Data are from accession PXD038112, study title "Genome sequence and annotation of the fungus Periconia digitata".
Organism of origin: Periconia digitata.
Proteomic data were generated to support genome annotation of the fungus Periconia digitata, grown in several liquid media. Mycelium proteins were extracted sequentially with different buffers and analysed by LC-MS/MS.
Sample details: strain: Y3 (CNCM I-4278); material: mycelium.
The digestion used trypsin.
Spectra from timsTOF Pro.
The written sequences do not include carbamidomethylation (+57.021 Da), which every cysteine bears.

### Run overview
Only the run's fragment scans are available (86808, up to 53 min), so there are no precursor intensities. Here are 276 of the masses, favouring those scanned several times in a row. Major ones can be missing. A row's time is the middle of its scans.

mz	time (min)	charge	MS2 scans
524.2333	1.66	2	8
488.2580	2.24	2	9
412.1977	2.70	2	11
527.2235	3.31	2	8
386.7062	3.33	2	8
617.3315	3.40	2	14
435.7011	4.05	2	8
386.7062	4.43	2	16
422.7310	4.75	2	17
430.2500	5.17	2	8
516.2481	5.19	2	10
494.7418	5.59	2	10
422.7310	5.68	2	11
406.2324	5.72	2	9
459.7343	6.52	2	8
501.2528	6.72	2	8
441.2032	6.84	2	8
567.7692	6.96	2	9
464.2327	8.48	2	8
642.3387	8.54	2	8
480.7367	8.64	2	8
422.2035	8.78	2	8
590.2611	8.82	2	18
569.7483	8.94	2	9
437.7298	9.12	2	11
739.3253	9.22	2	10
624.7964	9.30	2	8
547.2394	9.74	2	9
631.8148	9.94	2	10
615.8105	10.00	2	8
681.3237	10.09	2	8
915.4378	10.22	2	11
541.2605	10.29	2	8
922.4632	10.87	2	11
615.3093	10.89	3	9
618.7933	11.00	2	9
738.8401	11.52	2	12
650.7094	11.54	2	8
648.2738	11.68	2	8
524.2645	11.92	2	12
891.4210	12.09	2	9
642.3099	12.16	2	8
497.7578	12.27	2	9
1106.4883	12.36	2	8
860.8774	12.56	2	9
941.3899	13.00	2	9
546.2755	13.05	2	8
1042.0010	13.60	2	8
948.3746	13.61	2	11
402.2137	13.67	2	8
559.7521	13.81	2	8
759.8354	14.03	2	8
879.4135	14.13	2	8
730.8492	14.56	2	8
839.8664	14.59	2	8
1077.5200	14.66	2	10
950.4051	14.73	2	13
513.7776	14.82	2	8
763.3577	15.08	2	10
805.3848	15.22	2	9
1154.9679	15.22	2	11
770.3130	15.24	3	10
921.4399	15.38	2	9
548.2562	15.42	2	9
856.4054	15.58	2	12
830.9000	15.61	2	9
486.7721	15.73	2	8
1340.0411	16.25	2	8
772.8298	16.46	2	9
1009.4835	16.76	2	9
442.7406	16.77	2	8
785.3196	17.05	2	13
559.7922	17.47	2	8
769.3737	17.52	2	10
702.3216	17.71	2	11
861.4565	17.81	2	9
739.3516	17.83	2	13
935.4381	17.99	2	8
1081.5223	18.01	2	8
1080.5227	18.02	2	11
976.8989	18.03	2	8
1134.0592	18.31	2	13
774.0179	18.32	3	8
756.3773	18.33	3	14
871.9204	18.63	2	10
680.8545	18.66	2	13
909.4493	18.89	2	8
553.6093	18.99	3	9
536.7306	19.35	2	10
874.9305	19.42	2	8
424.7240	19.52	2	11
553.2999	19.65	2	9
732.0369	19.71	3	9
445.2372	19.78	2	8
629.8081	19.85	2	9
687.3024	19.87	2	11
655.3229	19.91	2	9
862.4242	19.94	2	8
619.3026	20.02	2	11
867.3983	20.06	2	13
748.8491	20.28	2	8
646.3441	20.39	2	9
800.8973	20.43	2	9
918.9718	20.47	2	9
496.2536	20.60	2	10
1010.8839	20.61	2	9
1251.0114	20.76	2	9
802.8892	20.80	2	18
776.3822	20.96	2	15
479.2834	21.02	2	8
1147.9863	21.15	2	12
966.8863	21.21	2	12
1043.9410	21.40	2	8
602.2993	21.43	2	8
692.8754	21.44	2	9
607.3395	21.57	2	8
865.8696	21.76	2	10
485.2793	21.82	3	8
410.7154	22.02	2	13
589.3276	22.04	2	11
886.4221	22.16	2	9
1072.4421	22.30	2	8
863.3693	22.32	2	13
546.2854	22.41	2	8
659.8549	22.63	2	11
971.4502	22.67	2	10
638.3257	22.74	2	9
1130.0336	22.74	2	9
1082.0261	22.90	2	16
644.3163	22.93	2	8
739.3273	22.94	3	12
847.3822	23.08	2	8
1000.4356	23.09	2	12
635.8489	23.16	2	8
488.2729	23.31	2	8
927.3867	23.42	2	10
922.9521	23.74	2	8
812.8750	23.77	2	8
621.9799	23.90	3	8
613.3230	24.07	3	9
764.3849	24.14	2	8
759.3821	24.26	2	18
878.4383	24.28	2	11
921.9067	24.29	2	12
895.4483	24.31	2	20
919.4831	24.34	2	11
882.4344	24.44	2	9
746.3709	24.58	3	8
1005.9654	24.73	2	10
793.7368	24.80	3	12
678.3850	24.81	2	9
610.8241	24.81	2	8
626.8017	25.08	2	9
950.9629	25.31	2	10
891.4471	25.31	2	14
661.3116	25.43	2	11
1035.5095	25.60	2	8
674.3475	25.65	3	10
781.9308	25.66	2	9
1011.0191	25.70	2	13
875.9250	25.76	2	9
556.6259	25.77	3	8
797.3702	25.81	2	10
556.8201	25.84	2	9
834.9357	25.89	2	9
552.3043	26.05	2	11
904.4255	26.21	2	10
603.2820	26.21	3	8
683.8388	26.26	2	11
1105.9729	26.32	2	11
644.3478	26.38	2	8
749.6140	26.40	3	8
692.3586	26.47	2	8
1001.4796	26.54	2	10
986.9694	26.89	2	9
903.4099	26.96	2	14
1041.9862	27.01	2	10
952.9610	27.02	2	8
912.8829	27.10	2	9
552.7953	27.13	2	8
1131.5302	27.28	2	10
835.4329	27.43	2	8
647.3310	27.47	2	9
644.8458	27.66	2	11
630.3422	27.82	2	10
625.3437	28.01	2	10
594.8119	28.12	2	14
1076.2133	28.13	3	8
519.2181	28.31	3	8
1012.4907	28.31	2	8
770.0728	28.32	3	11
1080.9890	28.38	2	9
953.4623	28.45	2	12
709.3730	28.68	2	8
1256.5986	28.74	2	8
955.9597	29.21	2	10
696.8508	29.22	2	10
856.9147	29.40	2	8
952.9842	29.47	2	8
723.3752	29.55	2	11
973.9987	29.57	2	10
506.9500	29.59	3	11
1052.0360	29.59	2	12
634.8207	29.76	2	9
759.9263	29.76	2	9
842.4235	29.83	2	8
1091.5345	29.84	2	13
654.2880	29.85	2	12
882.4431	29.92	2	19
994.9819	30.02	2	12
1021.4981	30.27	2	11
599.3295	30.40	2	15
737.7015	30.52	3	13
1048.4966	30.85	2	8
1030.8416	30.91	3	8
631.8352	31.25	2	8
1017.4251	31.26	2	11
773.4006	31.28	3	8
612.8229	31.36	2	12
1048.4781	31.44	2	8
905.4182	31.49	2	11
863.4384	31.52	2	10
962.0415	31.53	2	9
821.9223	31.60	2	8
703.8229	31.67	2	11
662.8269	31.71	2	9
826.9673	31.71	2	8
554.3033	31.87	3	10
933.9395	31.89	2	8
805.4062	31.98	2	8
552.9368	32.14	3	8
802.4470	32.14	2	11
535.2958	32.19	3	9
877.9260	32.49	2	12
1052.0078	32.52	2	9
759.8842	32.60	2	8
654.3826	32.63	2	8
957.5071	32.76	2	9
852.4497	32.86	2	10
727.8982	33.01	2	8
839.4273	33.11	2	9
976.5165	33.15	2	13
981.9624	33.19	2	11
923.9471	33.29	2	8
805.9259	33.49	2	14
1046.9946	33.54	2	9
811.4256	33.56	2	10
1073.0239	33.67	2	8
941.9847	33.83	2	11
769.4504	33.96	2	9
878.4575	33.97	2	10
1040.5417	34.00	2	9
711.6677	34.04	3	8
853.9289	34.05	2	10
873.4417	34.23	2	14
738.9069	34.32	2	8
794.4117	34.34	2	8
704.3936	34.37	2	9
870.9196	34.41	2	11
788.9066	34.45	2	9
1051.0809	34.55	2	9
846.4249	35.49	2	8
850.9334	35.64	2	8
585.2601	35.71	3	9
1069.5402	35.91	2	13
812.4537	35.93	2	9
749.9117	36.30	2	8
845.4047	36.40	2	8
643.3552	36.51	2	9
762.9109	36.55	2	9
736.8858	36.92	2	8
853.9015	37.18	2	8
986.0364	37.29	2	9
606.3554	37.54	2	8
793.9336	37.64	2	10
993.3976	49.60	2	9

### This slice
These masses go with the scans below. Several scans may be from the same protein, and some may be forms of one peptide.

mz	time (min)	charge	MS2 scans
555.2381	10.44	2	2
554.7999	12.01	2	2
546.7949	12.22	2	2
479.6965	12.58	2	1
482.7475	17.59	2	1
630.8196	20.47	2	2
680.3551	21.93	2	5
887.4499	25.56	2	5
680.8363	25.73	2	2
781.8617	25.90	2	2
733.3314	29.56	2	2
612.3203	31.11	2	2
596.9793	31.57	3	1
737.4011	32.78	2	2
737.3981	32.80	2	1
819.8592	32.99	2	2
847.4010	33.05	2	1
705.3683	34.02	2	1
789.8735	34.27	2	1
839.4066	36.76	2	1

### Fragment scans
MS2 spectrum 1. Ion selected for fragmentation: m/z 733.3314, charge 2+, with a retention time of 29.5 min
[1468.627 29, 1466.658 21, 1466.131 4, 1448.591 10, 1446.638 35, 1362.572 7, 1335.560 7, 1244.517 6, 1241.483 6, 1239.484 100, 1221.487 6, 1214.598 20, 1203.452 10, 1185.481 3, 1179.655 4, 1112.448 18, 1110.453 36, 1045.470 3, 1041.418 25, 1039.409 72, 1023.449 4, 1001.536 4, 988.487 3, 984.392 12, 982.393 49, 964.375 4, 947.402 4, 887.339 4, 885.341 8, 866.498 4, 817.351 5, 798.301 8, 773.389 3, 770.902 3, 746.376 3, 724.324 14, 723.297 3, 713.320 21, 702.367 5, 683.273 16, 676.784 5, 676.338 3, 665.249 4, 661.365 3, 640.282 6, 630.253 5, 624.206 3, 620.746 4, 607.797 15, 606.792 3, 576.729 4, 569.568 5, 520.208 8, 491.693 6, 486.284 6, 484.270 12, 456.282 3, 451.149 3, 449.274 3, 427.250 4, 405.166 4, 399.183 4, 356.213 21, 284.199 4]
Best candidate: LIEAGPSDFMDDR
Probability correct: 0.99
Protein: Glucose-methanol-choline oxidoreductase N-terminal domain-containing protein (PDIGIT_LOCUS13166, A0A9W4UQ24)
Fragment assignments:
- 356.213: b3
- 405.166: y3
- 427.250: b4
- 484.270: b5
- 491.693: y8++
- 520.208: y9++
- 676.784: y12++
- 683.273: y5
- 724.324: prec-H2O++
- 798.301: y6
- 885.341: y7
- 964.375: y8-H2O
- 982.393: y8
- 1039.409: y9
- 1110.453: y10
- 1221.487: y11-H2O
- 1239.484: y11
- 1335.560: y12-NH3

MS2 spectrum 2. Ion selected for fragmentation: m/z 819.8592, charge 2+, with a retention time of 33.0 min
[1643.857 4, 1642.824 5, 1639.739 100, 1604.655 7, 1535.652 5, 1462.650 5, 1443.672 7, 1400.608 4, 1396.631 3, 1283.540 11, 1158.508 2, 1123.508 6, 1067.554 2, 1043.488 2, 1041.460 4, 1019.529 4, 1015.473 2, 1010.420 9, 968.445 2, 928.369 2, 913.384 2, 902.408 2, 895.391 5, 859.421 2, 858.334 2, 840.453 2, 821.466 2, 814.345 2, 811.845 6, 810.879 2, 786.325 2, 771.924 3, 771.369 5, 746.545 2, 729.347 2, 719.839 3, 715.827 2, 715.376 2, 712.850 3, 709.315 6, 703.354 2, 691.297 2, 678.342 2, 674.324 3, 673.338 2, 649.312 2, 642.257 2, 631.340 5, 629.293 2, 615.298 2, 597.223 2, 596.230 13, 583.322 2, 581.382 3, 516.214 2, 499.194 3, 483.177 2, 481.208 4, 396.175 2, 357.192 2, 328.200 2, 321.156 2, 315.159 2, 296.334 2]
Best candidate: NQLCLDWIDSCSK
Probability correct: 0.99
Protein: Glucose-methanol-choline oxidoreductase N-terminal domain-containing protein (PDIGIT_LOCUS13166, A0A9W4UQ24)
Fragment assignments:
- 328.200: a3
- 481.208: y4
- 499.194: b4-NH3
- 516.214: b4
- 596.230: y5
- 691.297: y6-H2O
- 709.315: y6
- 895.391: y7
- 913.384: b7-NH3
- 1010.420: y8
- 1043.488: b8
- 1123.508: y9
- 1158.508: b9
- 1283.540: y10
- 1396.631: y11

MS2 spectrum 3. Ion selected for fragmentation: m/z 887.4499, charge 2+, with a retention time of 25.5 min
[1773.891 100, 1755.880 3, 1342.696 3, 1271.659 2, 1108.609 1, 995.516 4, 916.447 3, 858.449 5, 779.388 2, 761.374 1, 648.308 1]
Best candidate: SSASVAYIHPILSGDEK
Probability correct: 0.90
Protein: Glucose-methanol-choline oxidoreductase N-terminal domain-containing protein (PDIGIT_LOCUS13166, A0A9W4UQ24)
Fragment assignments:
- 648.308: y6
- 761.374: b8-H2O
- 779.388: b8
- 858.449: y8
- 916.447: b9
- 995.516: y9
- 1108.609: y10
- 1271.659: y11
- 1342.696: y12
- 1773.891: prec

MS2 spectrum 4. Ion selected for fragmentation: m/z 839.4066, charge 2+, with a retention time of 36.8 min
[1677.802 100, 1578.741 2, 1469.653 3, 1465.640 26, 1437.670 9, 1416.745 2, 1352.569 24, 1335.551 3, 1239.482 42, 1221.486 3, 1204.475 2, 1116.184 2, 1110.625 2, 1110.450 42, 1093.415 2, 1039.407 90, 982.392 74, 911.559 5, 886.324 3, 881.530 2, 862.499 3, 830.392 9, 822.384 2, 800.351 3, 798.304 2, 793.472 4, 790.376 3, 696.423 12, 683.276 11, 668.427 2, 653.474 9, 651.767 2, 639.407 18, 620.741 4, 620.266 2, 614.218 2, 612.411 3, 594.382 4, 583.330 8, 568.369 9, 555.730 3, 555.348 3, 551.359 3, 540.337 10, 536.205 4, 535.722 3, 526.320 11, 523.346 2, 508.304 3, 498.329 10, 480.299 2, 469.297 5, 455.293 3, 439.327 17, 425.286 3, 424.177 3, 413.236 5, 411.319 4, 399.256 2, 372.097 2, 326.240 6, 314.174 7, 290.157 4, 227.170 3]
Compared with scan 1, the neutral mass is about 212.15 Da heavier. The peaks in common include scan 1's y5, y6, y8, y9, y10 and y11. Moved by the same mass: scan 1's b3 to 568.369 (b5 here), b4 to 639.407 (b6 here), b5 to 696.423 (b7 here).
Best candidate: VLLIEAGPSDFMDDR
Probability correct: 0.99
Protein: Glucose-methanol-choline oxidoreductase N-terminal domain-containing protein (PDIGIT_LOCUS13166, A0A9W4UQ24)
Fragment assignments:
- 326.240: b3
- 439.327: b4
- 469.297: internal LLIE
- 536.205: y4
- 555.730: y10++
- 568.369: b5
- 639.407: b6
- 668.427: a7
- 683.276: y5
- 696.423: b7
- 793.472: b8
- 798.304: y6
- 830.392: prec-H2O++
- 862.499: b9-H2O
- 982.392: y8
- 1039.407: y9
- 1093.415: y10-NH3
- 1110.450: y10
- 1221.486: y11-H2O
- 1239.482: y11
- 1335.551: y12-NH3
- 1352.569: y12
- 1465.640: y13
- 1578.741: y14
- 1677.802: prec

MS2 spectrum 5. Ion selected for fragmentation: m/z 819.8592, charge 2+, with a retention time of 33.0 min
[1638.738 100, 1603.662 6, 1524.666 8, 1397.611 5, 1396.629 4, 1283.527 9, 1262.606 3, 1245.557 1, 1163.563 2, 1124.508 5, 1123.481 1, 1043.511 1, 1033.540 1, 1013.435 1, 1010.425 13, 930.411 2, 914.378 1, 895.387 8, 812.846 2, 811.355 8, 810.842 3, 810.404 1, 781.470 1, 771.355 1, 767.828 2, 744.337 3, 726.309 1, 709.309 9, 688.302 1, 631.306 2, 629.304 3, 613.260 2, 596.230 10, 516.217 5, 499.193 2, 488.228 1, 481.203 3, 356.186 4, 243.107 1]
Same precursor as scan 2 and at about the same time. Shared peaks include scan 2's b8, y4, y5, y6, y7, y8, y10 and y11.
Best candidate: NQLCLDWIDSCSK
Probability correct: 0.99
Protein: Glucose-methanol-choline oxidoreductase N-terminal domain-containing protein (PDIGIT_LOCUS13166, A0A9W4UQ24)
Fragment assignments:
- 243.107: b2
- 356.186: b3
- 481.203: y4
- 488.228: a4
- 499.193: b4-NH3
- 516.217: b4
- 596.230: y5
- 629.304: b5
- 709.309: y6
- 726.309: b6-H2O
- 744.337: b6
- 810.842: prec-H2O++
- 811.355: prec-NH3++
- 895.387: y7
- 930.411: b7
- 1010.425: y8
- 1043.511: b8
- 1123.481: y9
- 1245.557: b10
- 1283.527: y10
- 1396.629: y11
- 1524.666: y12

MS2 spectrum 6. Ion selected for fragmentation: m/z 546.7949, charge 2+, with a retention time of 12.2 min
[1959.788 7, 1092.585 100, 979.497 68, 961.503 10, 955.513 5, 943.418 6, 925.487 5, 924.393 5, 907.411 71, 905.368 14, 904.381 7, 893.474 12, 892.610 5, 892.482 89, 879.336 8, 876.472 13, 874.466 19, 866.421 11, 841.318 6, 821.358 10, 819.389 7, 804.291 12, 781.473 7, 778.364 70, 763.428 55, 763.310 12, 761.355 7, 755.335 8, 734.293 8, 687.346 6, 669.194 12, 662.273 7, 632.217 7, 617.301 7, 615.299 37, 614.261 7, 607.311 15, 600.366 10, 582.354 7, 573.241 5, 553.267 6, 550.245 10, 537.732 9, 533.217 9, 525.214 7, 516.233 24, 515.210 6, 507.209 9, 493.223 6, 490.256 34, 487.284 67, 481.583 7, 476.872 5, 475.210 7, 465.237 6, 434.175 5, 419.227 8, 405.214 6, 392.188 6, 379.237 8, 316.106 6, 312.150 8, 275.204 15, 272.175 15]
Best candidate: LSEYLPDKK
Probability correct: 0.99
Protein: Glucose-methanol-choline oxidoreductase N-terminal domain-containing protein (PDIGIT_LOCUS13166, A0A9W4UQ24)
Fragment assignments:
- 275.204: y2
- 312.150: b3-H2O
- 465.237: b8-NH3++
- 475.210: b4-H2O
- 487.284: y4
- 490.256: y8++
- 493.223: b4
- 582.354: y5-H2O
- 600.366: y5
- 763.428: y6
- 874.466: y7-H2O
- 892.482: y7
- 961.503: y8-H2O
- 979.497: y8
- 1092.585: prec

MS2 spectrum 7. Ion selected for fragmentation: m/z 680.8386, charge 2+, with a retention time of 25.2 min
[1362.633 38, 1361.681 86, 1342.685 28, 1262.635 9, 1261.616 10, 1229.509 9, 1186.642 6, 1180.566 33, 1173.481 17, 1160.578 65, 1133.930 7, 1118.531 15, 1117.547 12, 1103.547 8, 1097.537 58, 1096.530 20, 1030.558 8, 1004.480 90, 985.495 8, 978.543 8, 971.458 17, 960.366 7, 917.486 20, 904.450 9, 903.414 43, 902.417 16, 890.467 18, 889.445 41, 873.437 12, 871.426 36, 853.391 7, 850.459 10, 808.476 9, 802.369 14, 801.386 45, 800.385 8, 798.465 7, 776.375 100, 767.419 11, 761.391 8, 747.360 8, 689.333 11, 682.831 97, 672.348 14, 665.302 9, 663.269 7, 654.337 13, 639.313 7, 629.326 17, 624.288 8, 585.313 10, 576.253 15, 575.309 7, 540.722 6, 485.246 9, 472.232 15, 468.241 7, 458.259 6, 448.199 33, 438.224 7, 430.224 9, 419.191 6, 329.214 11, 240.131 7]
Best candidate: VTGVDLSLQN(deam)GEK
Probability correct: 0.95
Protein: Glucose-methanol-choline oxidoreductase N-terminal domain-containing protein (PDIGIT_LOCUS13166, A0A9W4UQ24)
Fragment assignments:
- 240.131: b3-H2O
- 448.199: y4
- 472.232: b5
- 576.253: y5
- 585.313: b6
- 654.337: b7-H2O
- 672.348: b7
- 689.333: y6
- 767.419: b8-H2O
- 776.375: y7
- 871.426: y8-H2O
- 889.445: y8
- 1004.480: y9
- 1103.547: y10
- 1160.578: y11
- 1261.616: y12

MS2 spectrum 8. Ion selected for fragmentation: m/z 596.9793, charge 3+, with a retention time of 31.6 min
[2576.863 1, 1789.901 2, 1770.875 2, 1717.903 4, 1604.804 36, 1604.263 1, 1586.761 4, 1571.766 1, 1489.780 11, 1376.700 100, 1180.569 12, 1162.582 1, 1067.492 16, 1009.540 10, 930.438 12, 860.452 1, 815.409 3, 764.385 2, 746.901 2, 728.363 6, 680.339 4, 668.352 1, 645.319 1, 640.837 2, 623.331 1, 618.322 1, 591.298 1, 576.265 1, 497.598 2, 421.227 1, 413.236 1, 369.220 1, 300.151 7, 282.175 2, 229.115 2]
Best candidate: ALDIPVIHDFNHEIR
Probability correct: 0.99
Protein: Glucose-methanol-choline oxidoreductase N-terminal domain-containing protein (PDIGIT_LOCUS13166, A0A9W4UQ24)
Fragment assignments:
- 229.115: internal LD
- 300.151: b3
- 413.236: b4
- 591.298: prec-NH3+++
- 618.322: b11++
- 668.352: y5
- 680.339: y11-NH3++
- 815.409: y6
- 930.438: y7
- 1067.492: y8
- 1162.582: y9-H2O
- 1180.569: y9
- 1376.700: y11
- 1489.780: y12
- 1604.804: y13
- 1717.903: y14

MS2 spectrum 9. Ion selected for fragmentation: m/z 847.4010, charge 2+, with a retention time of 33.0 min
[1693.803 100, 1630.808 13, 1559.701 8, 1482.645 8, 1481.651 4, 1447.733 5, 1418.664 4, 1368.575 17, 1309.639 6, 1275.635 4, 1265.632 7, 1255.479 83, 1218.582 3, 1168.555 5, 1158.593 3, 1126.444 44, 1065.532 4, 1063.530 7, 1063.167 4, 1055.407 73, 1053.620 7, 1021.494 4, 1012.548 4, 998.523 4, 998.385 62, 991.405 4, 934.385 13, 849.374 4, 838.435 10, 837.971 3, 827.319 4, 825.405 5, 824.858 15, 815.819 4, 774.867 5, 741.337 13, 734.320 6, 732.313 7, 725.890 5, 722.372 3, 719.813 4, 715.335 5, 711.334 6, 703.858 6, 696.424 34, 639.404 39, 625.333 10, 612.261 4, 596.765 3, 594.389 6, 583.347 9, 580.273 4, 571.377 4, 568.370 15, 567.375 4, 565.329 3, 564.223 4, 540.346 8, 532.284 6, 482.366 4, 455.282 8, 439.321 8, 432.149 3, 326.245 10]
Relative to scan 4, this peptide measures about 15.99 Da heavier. Recurring here: scan 4's b3, b4, b5, b6 and b7. Moved by the same mass: scan 4's y8 to 998.385, y9 to 1055.407, y10 to 1126.444, y11 to 1255.479, y12 to 1368.575.
Best candidate: VLLIEAGPSDFM(ox)DDR
Probability correct: 0.90
Protein: Glucose-methanol-choline oxidoreductase N-terminal domain-containing protein (PDIGIT_LOCUS13166, A0A9W4UQ24)
Fragment assignments:
- 326.245: b3
- 439.321: b4
- 568.370: b5
- 639.404: b6
- 696.424: b7
- 732.313: y13-H2O++
- 741.337: y13++
- 934.385: y8-CH4SO
- 991.405: y9-CH4SO
- 998.385: y8
- 1055.407: y9
- 1126.444: y10
- 1255.479: y11
- 1368.575: y12
- 1481.651: y13
- 1693.803: prec

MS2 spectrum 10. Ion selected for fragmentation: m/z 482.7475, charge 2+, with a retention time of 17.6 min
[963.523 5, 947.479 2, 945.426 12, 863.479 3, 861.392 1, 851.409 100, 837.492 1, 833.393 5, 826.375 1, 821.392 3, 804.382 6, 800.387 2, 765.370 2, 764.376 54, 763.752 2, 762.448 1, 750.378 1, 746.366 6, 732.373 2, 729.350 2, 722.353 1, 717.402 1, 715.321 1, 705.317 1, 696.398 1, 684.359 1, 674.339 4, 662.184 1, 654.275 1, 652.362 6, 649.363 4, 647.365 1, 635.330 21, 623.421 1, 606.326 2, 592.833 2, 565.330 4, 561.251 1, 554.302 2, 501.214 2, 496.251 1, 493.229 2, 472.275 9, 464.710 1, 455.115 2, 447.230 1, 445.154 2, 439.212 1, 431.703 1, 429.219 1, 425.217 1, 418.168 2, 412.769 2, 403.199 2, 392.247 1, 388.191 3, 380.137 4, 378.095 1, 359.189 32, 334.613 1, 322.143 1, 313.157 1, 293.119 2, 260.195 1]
Compared with scan 6, the neutral mass is about 128.09 Da lighter. Shared peaks include scan 6's b4. Shifted by that mass: scan 6's y4 to 359.189 (y3 here), y5 to 472.275 (y4 here), y6 to 635.330 (y5 here), y7 to 764.376 (y6 here), y8 to 851.409 (y7 here).
Best candidate: LSEYLPDK
Probability correct: 0.95
Protein: Glucose-methanol-choline oxidoreductase N-terminal domain-containing protein (PDIGIT_LOCUS13166, A0A9W4UQ24)
Fragment assignments:
- 359.189: y3
- 472.275: y4
- 493.229: b4
- 635.330: y5
- 746.366: y6-H2O
- 764.376: y6
- 800.387: b7-H2O
- 833.393: y7-H2O
- 851.409: y7

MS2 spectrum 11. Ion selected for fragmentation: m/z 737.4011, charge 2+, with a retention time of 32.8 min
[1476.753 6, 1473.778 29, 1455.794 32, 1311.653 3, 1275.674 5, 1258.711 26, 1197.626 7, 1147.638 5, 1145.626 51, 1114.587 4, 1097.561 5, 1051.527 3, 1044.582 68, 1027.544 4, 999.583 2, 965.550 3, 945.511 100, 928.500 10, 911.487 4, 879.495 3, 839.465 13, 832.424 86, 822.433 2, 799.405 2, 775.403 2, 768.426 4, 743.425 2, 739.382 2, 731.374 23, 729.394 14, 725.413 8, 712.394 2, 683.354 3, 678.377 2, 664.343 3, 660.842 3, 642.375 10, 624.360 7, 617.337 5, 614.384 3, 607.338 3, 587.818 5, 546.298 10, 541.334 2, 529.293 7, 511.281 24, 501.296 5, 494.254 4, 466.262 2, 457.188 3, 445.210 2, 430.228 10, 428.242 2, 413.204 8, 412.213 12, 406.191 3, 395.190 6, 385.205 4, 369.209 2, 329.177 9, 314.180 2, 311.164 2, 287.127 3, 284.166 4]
Best candidate: TNLTVLTNAWVNK
Probability correct: 0.99
Protein: Glucose-methanol-choline oxidoreductase N-terminal domain-containing protein (PDIGIT_LOCUS13166, A0A9W4UQ24)
Fragment assignments:
- 311.164: b3-H2O
- 329.177: b3
- 412.213: b4-H2O
- 413.204: b4-NH3
- 430.228: b4
- 501.296: a5
- 511.281: b5-H2O
- 529.293: b5
- 546.298: y4
- 614.384: a6
- 617.337: y5
- 624.360: b6-H2O
- 642.375: b6
- 678.377: y12-NH3++
- 725.413: b7-H2O
- 731.374: y6
- 743.425: b7
- 832.424: y7
- 839.465: b8-H2O
- 911.487: b9-NH3
- 928.500: b9
- 945.511: y8
- 1027.544: y9-NH3
- 1044.582: y9
- 1097.561: b10-NH3
- 1114.587: b10
- 1145.626: y10
- 1258.711: y11

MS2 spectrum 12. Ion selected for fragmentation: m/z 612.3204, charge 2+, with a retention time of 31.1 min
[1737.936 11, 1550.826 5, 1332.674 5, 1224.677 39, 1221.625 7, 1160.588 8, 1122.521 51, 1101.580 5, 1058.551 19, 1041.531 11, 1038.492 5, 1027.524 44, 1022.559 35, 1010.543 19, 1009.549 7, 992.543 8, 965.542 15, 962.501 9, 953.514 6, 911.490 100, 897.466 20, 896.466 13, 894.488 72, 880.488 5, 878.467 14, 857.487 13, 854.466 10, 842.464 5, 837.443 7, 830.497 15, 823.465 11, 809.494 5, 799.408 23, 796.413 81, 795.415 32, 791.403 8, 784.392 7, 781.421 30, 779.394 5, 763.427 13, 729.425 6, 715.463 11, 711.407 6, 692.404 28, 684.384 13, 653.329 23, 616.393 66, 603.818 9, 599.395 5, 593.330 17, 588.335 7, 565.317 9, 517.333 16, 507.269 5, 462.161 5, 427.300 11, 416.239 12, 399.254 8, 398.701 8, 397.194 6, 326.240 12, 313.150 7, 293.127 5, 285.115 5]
Best candidate: SNGALKPSVGFF
Probability correct: 0.99
Protein: Glucose-methanol-choline oxidoreductase N-terminal domain-containing protein (PDIGIT_LOCUS13166, A0A9W4UQ24)
Fragment assignments:
- 313.150: y2
- 653.329: y6
- 781.421: y7
- 837.443: b9-NH3
- 854.466: b9
- 911.490: b10
- 965.542: y9
- 1022.559: y10
- 1041.531: b11-NH3
- 1058.551: b11

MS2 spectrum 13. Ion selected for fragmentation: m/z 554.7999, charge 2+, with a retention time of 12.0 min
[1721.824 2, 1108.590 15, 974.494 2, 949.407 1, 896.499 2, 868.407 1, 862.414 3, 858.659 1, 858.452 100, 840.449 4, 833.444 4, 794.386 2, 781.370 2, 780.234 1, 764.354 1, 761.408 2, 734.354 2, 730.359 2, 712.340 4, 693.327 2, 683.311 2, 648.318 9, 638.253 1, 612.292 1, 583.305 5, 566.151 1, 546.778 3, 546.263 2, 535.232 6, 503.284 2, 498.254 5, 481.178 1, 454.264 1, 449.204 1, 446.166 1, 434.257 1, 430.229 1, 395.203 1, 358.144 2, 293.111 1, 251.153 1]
Compared with scan 3, the neutral mass is about 665.30 Da lighter. Recurring here: that scan's y6 and y8. Shifted by that mass: that scan's b9 to 251.153 (b2 here).
Best candidate: IHPILSGDEK
Probability correct: 0.99
Protein: Glucose-methanol-choline oxidoreductase N-terminal domain-containing protein (PDIGIT_LOCUS13166, A0A9W4UQ24)
Fragment assignments:
- 251.153: b2
- 498.254: y9++
- 535.232: y5
- 583.305: internal PILSGD
- 648.318: y6
- 761.408: y7
- 833.444: b8
- 840.449: y8-H2O
- 858.452: y8
- 1108.590: prec

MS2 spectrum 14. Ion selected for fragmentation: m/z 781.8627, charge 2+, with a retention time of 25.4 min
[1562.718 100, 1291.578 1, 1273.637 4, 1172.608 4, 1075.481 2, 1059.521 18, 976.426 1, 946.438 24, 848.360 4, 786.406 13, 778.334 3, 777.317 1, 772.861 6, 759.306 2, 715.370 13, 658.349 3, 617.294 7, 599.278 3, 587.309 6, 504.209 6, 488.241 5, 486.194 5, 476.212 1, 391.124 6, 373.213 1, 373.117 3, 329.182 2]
Best candidate: CETILCAGAVDTPR
Probability correct: 0.99
Protein: Glucose-methanol-choline oxidoreductase N-terminal domain-containing protein (PDIGIT_LOCUS13166, A0A9W4UQ24)
Fragment assignments:
- 373.117: b3-H2O
- 373.213: y3
- 391.124: b3
- 476.212: a4
- 486.194: b4-H2O
- 488.241: y4
- 504.209: b4
- 587.309: y5
- 599.278: b5-H2O
- 617.294: b5
- 658.349: y6
- 715.370: y7
- 759.306: b6-H2O
- 772.861: prec-H2O++
- 777.317: b6
- 786.406: y8
- 848.360: b7
- 946.438: y9
- 976.426: b9
- 1059.521: y10
- 1075.481: b10
- 1172.608: y11
- 1273.637: y12
- 1291.578: b12
- 1562.718: prec

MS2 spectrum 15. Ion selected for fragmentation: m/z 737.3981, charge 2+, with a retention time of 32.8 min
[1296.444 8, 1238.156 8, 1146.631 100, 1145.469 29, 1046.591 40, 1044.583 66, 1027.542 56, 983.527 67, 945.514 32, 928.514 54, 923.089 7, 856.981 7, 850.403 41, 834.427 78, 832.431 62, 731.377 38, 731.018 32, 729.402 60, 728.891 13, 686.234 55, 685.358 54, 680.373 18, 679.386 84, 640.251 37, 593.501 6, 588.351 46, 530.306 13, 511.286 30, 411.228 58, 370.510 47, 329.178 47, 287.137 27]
The same precursor as scan 11 and at about the same time. Recurring here: that scan's b3, b9, y6, y7, y8 and y9.
Best candidate: TNLTVLTNAWVNK
Probability correct: 0.99
Protein: Glucose-methanol-choline oxidoreductase N-terminal domain-containing protein (PDIGIT_LOCUS13166, A0A9W4UQ24)
Fragment assignments:
- 287.137: internal TNA
- 329.178: b3
- 511.286: b5-H2O
- 728.891: prec-NH3++
- 731.377: y6
- 832.431: y7
- 928.514: b9
- 945.514: y8
- 1027.542: y9-NH3
- 1044.583: y9

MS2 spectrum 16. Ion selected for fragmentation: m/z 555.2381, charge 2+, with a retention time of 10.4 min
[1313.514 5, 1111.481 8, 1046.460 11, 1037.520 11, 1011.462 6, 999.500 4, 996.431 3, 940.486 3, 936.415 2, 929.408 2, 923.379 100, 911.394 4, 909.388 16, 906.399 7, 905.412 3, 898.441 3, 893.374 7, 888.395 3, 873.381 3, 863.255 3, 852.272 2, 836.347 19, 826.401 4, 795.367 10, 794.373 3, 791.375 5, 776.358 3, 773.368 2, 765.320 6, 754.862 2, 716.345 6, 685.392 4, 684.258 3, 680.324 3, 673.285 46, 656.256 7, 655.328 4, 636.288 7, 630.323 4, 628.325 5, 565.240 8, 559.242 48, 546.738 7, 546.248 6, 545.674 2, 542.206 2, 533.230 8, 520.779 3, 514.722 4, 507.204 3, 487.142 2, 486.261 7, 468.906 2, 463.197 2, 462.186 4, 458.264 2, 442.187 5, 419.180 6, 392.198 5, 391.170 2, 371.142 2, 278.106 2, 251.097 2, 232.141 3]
Best candidate: SVSYNPDDGR
Probability correct: 0.99
Protein: Glucose-methanol-choline oxidoreductase N-terminal domain-containing protein (PDIGIT_LOCUS13166, A0A9W4UQ24)
Fragment assignments:
- 232.141: y2
- 462.186: y4
- 533.230: b5-H2O
- 559.242: y5
- 656.256: y6-NH3
- 673.285: y6
- 836.347: y7
- 923.379: y8

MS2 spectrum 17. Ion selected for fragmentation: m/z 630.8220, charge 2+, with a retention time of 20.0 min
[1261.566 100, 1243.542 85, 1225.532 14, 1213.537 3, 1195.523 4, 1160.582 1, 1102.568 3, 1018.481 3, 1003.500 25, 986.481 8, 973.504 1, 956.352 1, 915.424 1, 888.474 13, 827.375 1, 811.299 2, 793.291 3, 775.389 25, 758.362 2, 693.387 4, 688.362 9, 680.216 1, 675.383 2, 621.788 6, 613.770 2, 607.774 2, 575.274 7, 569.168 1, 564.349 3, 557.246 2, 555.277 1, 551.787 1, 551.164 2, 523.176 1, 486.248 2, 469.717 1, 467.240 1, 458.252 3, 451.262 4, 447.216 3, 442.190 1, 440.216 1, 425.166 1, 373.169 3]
Best candidate: TGVDLSLQNGEK
Probability correct: 0.99
Protein: Glucose-methanol-choline oxidoreductase N-terminal domain-containing protein (PDIGIT_LOCUS13166, A0A9W4UQ24)
Fragment assignments:
- 373.169: b4
- 447.216: y4
- 486.248: b5
- 551.787: y10++
- 555.277: b6-H2O
- 575.274: y5
- 688.362: y6
- 758.362: y7-NH3
- 775.389: y7
- 888.474: y8
- 986.481: y9-NH3
- 1003.500: y9
- 1102.568: y10

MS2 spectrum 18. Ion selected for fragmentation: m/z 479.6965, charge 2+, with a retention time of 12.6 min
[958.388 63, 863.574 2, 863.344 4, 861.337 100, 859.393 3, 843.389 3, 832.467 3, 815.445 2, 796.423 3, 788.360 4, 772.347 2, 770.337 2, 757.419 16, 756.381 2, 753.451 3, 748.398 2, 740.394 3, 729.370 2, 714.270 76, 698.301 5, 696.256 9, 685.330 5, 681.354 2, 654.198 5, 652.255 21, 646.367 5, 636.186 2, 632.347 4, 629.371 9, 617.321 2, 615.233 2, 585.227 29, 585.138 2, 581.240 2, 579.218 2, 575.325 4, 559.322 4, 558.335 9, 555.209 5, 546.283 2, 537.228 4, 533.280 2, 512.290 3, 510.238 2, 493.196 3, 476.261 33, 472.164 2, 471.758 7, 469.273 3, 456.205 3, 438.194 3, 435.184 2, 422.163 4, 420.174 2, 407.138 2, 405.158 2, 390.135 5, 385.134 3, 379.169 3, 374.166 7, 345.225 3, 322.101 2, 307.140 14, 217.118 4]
Best candidate: PFEYDCK
Probability correct: 0.99
Protein: Glucose-methanol-choline oxidoreductase N-terminal domain-containing protein (PDIGIT_LOCUS13166, A0A9W4UQ24)
Fragment assignments:
- 307.140: y2
- 374.166: b3
- 422.163: y3
- 537.228: b4
- 585.227: y4
- 652.255: b5
- 696.256: y5-H2O
- 714.270: y5
- 861.337: y6
- 958.388: prec

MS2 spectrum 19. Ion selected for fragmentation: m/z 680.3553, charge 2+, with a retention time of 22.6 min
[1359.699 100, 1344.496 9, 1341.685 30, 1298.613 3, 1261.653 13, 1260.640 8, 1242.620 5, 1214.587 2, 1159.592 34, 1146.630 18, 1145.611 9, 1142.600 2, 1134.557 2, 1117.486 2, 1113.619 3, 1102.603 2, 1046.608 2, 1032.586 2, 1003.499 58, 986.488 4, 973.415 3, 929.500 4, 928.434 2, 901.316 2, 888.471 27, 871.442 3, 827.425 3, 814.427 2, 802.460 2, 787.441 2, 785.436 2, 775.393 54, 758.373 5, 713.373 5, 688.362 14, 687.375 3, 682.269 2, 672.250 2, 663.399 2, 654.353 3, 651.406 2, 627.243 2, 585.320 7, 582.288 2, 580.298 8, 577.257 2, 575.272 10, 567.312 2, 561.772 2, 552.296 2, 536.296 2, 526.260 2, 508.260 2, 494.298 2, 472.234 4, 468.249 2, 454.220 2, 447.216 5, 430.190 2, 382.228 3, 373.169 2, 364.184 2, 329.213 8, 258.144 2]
Compared with scan 7, this peptide measures about 0.97 Da lighter. The peaks in common include scan 7's b5 and b6. Moved by the same mass: that scan's y5 to 575.272, y6 to 688.362, y7 to 775.393, y8 to 888.471, y9 to 1003.499.
Best candidate: VTGVDLSLQNGEK
Probability correct: 0.99
Protein: Glucose-methanol-choline oxidoreductase N-terminal domain-containing protein (PDIGIT_LOCUS13166, A0A9W4UQ24)
Fragment assignments:
- 258.144: b3
- 373.169: internal TGVD
- 430.190: y4-NH3
- 447.216: y4
- 454.220: b5-H2O
- 472.234: b5
- 567.312: b6-H2O
- 575.272: y5
- 580.298: y11++
- 585.320: b6
- 654.353: b7-H2O
- 688.362: y6
- 758.373: y7-NH3
- 775.393: y7
- 785.436: b8
- 871.442: y8-NH3
- 888.471: y8
- 986.488: y9-NH3
- 1003.499: y9
- 1159.592: y11
- 1242.620: y12-H2O
- 1260.640: y12
- 1261.653: y12 13C
- 1359.699: prec

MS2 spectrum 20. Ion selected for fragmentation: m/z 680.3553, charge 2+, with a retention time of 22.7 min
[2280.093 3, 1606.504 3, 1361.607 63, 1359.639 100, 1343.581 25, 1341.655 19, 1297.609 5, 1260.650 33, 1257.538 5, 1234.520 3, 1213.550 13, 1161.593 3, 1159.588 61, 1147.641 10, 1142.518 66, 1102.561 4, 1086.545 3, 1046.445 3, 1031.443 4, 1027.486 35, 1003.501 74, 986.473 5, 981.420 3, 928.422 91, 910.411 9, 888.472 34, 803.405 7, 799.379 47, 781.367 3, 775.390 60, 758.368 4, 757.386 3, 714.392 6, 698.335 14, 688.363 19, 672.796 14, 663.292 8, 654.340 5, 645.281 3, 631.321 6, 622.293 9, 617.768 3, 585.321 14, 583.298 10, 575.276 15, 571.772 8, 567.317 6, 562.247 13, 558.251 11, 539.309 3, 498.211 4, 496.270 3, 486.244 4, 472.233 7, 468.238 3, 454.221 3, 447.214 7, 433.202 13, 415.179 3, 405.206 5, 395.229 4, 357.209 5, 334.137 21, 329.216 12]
Same precursor as scan 19 and at about the same time. Recurring here: scan 19's y4, y5, y6, y7, y8, y9, y11 and y12.
Best candidate: VTGVDLSLQNGEK
Probability correct: 0.99
Protein: Glucose-methanol-choline oxidoreductase N-terminal domain-containing protein (PDIGIT_LOCUS13166, A0A9W4UQ24)
Fragment assignments:
- 329.216: a4
- 357.209: b4
- 447.214: y4
- 454.221: b5-H2O
- 472.233: b5
- 558.251: y5-NH3
- 567.317: b6-H2O
- 575.276: y5
- 585.321: b6
- 654.340: b7-H2O
- 688.363: y6
- 757.386: y7-H2O
- 758.368: y7-NH3
- 775.390: y7
- 888.472: y8
- 986.473: y9-NH3
- 1003.501: y9
- 1102.561: y10
- 1159.588: y11
- 1260.650: y12
Probably co-isolated: FADVETDSTTFK, charge 2, m/z 680.81; its peaks: b3 334.137, y3 395.229, b4 433.202, y4 496.270, b5 562.247, b6 663.292, y6 698.335, y7 799.379, y8 928.422, y9 1027.486, y10 1142.518, y11 1213.550

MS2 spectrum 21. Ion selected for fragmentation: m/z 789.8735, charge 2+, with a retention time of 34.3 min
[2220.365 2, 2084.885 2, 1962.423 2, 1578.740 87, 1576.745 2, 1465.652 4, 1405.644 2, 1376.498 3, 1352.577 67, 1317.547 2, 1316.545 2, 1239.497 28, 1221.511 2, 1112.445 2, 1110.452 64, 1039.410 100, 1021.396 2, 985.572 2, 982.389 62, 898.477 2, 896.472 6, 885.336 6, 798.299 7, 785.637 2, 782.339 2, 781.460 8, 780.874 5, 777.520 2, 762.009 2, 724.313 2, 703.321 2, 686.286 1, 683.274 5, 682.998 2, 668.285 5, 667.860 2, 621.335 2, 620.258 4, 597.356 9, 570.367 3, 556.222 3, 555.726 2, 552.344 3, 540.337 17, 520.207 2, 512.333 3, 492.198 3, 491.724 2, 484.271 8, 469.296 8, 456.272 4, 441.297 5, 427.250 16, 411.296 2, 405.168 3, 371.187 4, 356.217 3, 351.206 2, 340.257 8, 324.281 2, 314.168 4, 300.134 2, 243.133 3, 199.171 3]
Against scan 4, this peptide measures about 99.07 Da lighter. Recurring here: that scan's y6, y8, y9, y10, y10++, y11, y12 and y13. Shifted by that mass: scan 4's b4 to 340.257 (b3 here), b5 to 469.296 (b4 here), b6 to 540.337 (b5 here), b7 to 597.356 (b6 here).
Best candidate: LLIEAGPSDFMDDR
Probability correct: 0.99
Protein: Glucose-methanol-choline oxidoreductase N-terminal domain-containing protein (PDIGIT_LOCUS13166, A0A9W4UQ24)
Fragment assignments:
- 243.133: internal IE
- 314.168: internal IEA
- 340.257: b3
- 356.217: internal LIE
- 405.168: y3
- 427.250: internal LIEA
- 469.296: b4
- 520.207: y9++
- 540.337: b5
- 555.726: y10++
- 597.356: b6
- 620.258: y11++
- 668.285: y12-NH3++
- 683.274: y5
- 724.313: y13-H2O++
- 780.874: prec-H2O++
- 781.460: b8
- 798.299: y6
- 885.336: y7
- 896.472: b9
- 982.389: y8
- 1021.396: y9-H2O
- 1039.410: y9
- 1110.452: y10
- 1239.497: y11
- 1352.577: y12
- 1465.652: y13
- 1578.740: prec

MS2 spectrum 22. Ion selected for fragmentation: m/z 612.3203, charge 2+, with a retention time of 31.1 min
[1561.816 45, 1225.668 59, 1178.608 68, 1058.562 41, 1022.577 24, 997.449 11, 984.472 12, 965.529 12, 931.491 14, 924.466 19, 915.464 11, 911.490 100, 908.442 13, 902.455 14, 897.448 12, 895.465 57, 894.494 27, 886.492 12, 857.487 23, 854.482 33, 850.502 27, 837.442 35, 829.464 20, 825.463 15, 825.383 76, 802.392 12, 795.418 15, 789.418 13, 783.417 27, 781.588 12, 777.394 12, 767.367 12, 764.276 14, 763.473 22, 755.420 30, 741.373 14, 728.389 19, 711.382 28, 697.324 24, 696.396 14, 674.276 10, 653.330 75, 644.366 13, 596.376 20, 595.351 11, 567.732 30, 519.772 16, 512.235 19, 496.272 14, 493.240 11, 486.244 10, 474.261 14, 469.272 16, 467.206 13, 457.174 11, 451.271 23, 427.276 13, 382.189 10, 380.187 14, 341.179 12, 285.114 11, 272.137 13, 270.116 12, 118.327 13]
The same precursor as scan 12 and at about the same time. Recurring here: scan 12's b9, b10, b11, y6, y9 and y10.
Best candidate: SNGALKPSVGFF
Probability correct: 0.99
Protein: Glucose-methanol-choline oxidoreductase N-terminal domain-containing protein (PDIGIT_LOCUS13166, A0A9W4UQ24)
Fragment assignments:
- 341.179: internal PSVG
- 653.330: y6
- 837.442: b9-NH3
- 854.482: b9
- 894.494: y8
- 911.490: b10
- 965.529: y9
- 1022.577: y10
- 1058.562: b11

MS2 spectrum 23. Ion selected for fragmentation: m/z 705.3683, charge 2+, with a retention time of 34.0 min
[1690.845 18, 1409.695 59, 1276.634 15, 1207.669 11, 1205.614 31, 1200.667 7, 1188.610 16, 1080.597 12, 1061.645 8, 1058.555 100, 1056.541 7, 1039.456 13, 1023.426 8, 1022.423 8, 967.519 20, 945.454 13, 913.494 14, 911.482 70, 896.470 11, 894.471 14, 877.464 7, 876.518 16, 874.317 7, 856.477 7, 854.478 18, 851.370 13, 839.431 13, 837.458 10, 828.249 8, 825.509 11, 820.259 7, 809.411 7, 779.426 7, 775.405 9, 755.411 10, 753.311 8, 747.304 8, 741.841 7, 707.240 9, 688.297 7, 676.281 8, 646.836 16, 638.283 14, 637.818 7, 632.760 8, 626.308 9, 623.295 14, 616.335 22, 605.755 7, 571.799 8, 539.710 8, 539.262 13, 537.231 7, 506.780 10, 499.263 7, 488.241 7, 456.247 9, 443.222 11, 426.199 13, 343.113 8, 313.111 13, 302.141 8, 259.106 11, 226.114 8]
Compared with scan 12, this peptide measures about 186.10 Da heavier. Recurring here: that scan's b9, b10 and b11. Moved by the same mass: that scan's y6 to 839.431 (y8 here), y7 to 967.519 (y9 here).
Best candidate: SNGALKPSVGFFSV
Probability correct: 0.99
Protein: Glucose-methanol-choline oxidoreductase N-terminal domain-containing protein (PDIGIT_LOCUS13166, A0A9W4UQ24)
Fragment assignments:
- 259.106: b3
- 313.111: b4-NH3
- 426.199: b5-NH3
- 443.222: b5
- 456.247: b10++
- 499.263: y4
- 637.818: b13-H2O++
- 646.836: b13++
- 755.411: b8
- 837.458: b9-NH3
- 839.431: y8
- 854.478: b9
- 894.471: b10-NH3
- 911.482: b10
- 967.519: y9
- 1058.555: b11
- 1080.597: y10
- 1188.610: b12-NH3
- 1205.614: b12

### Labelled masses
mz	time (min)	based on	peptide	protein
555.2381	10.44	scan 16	SVSYNPDDGR	Glucose-methanol-choline oxidoreductase N-terminal domain-containing protein (A0A9W4UQ24)
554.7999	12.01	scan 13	IHPILSGDEK	Glucose-methanol-choline oxidoreductase N-terminal domain-containing protein (A0A9W4UQ24)
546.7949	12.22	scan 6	LSEYLPDKK	Glucose-methanol-choline oxidoreductase N-terminal domain-containing protein (A0A9W4UQ24)
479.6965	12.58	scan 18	PFEYDCK	Glucose-methanol-choline oxidoreductase N-terminal domain-containing protein (A0A9W4UQ24)
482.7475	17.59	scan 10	LSEYLPDK	Glucose-methanol-choline oxidoreductase N-terminal domain-containing protein (A0A9W4UQ24)
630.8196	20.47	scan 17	TGVDLSLQNGEK	Glucose-methanol-choline oxidoreductase N-terminal domain-containing protein (A0A9W4UQ24)
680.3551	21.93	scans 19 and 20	VTGVDLSLQNGEK	Glucose-methanol-choline oxidoreductase N-terminal domain-containing protein (A0A9W4UQ24)
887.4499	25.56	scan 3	SSASVAYIHPILSGDEK	Glucose-methanol-choline oxidoreductase N-terminal domain-containing protein (A0A9W4UQ24)
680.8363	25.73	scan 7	VTGVDLSLQN(deam)GEK	Glucose-methanol-choline oxidoreductase N-terminal domain-containing protein (A0A9W4UQ24)
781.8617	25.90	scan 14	CETILCAGAVDTPR	Glucose-methanol-choline oxidoreductase N-terminal domain-containing protein (A0A9W4UQ24)
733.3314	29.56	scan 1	LIEAGPSDFMDDR	Glucose-methanol-choline oxidoreductase N-terminal domain-containing protein (A0A9W4UQ24)
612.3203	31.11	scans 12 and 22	SNGALKPSVGFF	Glucose-methanol-choline oxidoreductase N-terminal domain-containing protein (A0A9W4UQ24)
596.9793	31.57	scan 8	ALDIPVIHDFNHEIR	Glucose-methanol-choline oxidoreductase N-terminal domain-containing protein (A0A9W4UQ24)
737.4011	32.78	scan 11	TNLTVLTNAWVNK	Glucose-methanol-choline oxidoreductase N-terminal domain-containing protein (A0A9W4UQ24)
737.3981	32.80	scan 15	TNLTVLTNAWVNK	Glucose-methanol-choline oxidoreductase N-terminal domain-containing protein (A0A9W4UQ24)
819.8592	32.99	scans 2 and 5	NQLCLDWIDSCSK	Glucose-methanol-choline oxidoreductase N-terminal domain-containing protein (A0A9W4UQ24)
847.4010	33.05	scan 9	VLLIEAGPSDFM(ox)DDR	Glucose-methanol-choline oxidoreductase N-terminal domain-containing protein (A0A9W4UQ24)
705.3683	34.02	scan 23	SNGALKPSVGFFSV	Glucose-methanol-choline oxidoreductase N-terminal domain-containing protein (A0A9W4UQ24)
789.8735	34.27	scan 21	LLIEAGPSDFMDDR	Glucose-methanol-choline oxidoreductase N-terminal domain-containing protein (A0A9W4UQ24)
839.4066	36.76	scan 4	VLLIEAGPSDFMDDR	Glucose-methanol-choline oxidoreductase N-terminal domain-containing protein (A0A9W4UQ24)

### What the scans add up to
- Scans 1, 2, 3, 4, 5, 6, 7, 8, 9, 10, 11, 12, 13, 14, 15, 16, 17, 18, 19, 20, 21, 22 and 23: 17 peptides of Glucose-methanol-choline oxidoreductase N-terminal domain-containing protein (PDIGIT_LOCUS13166, A0A9W4UQ24). These scans cover residues 32-55, 108-114, 149-198, 200-216, 218-230, 238-250 and 257-270 of its 542 residues.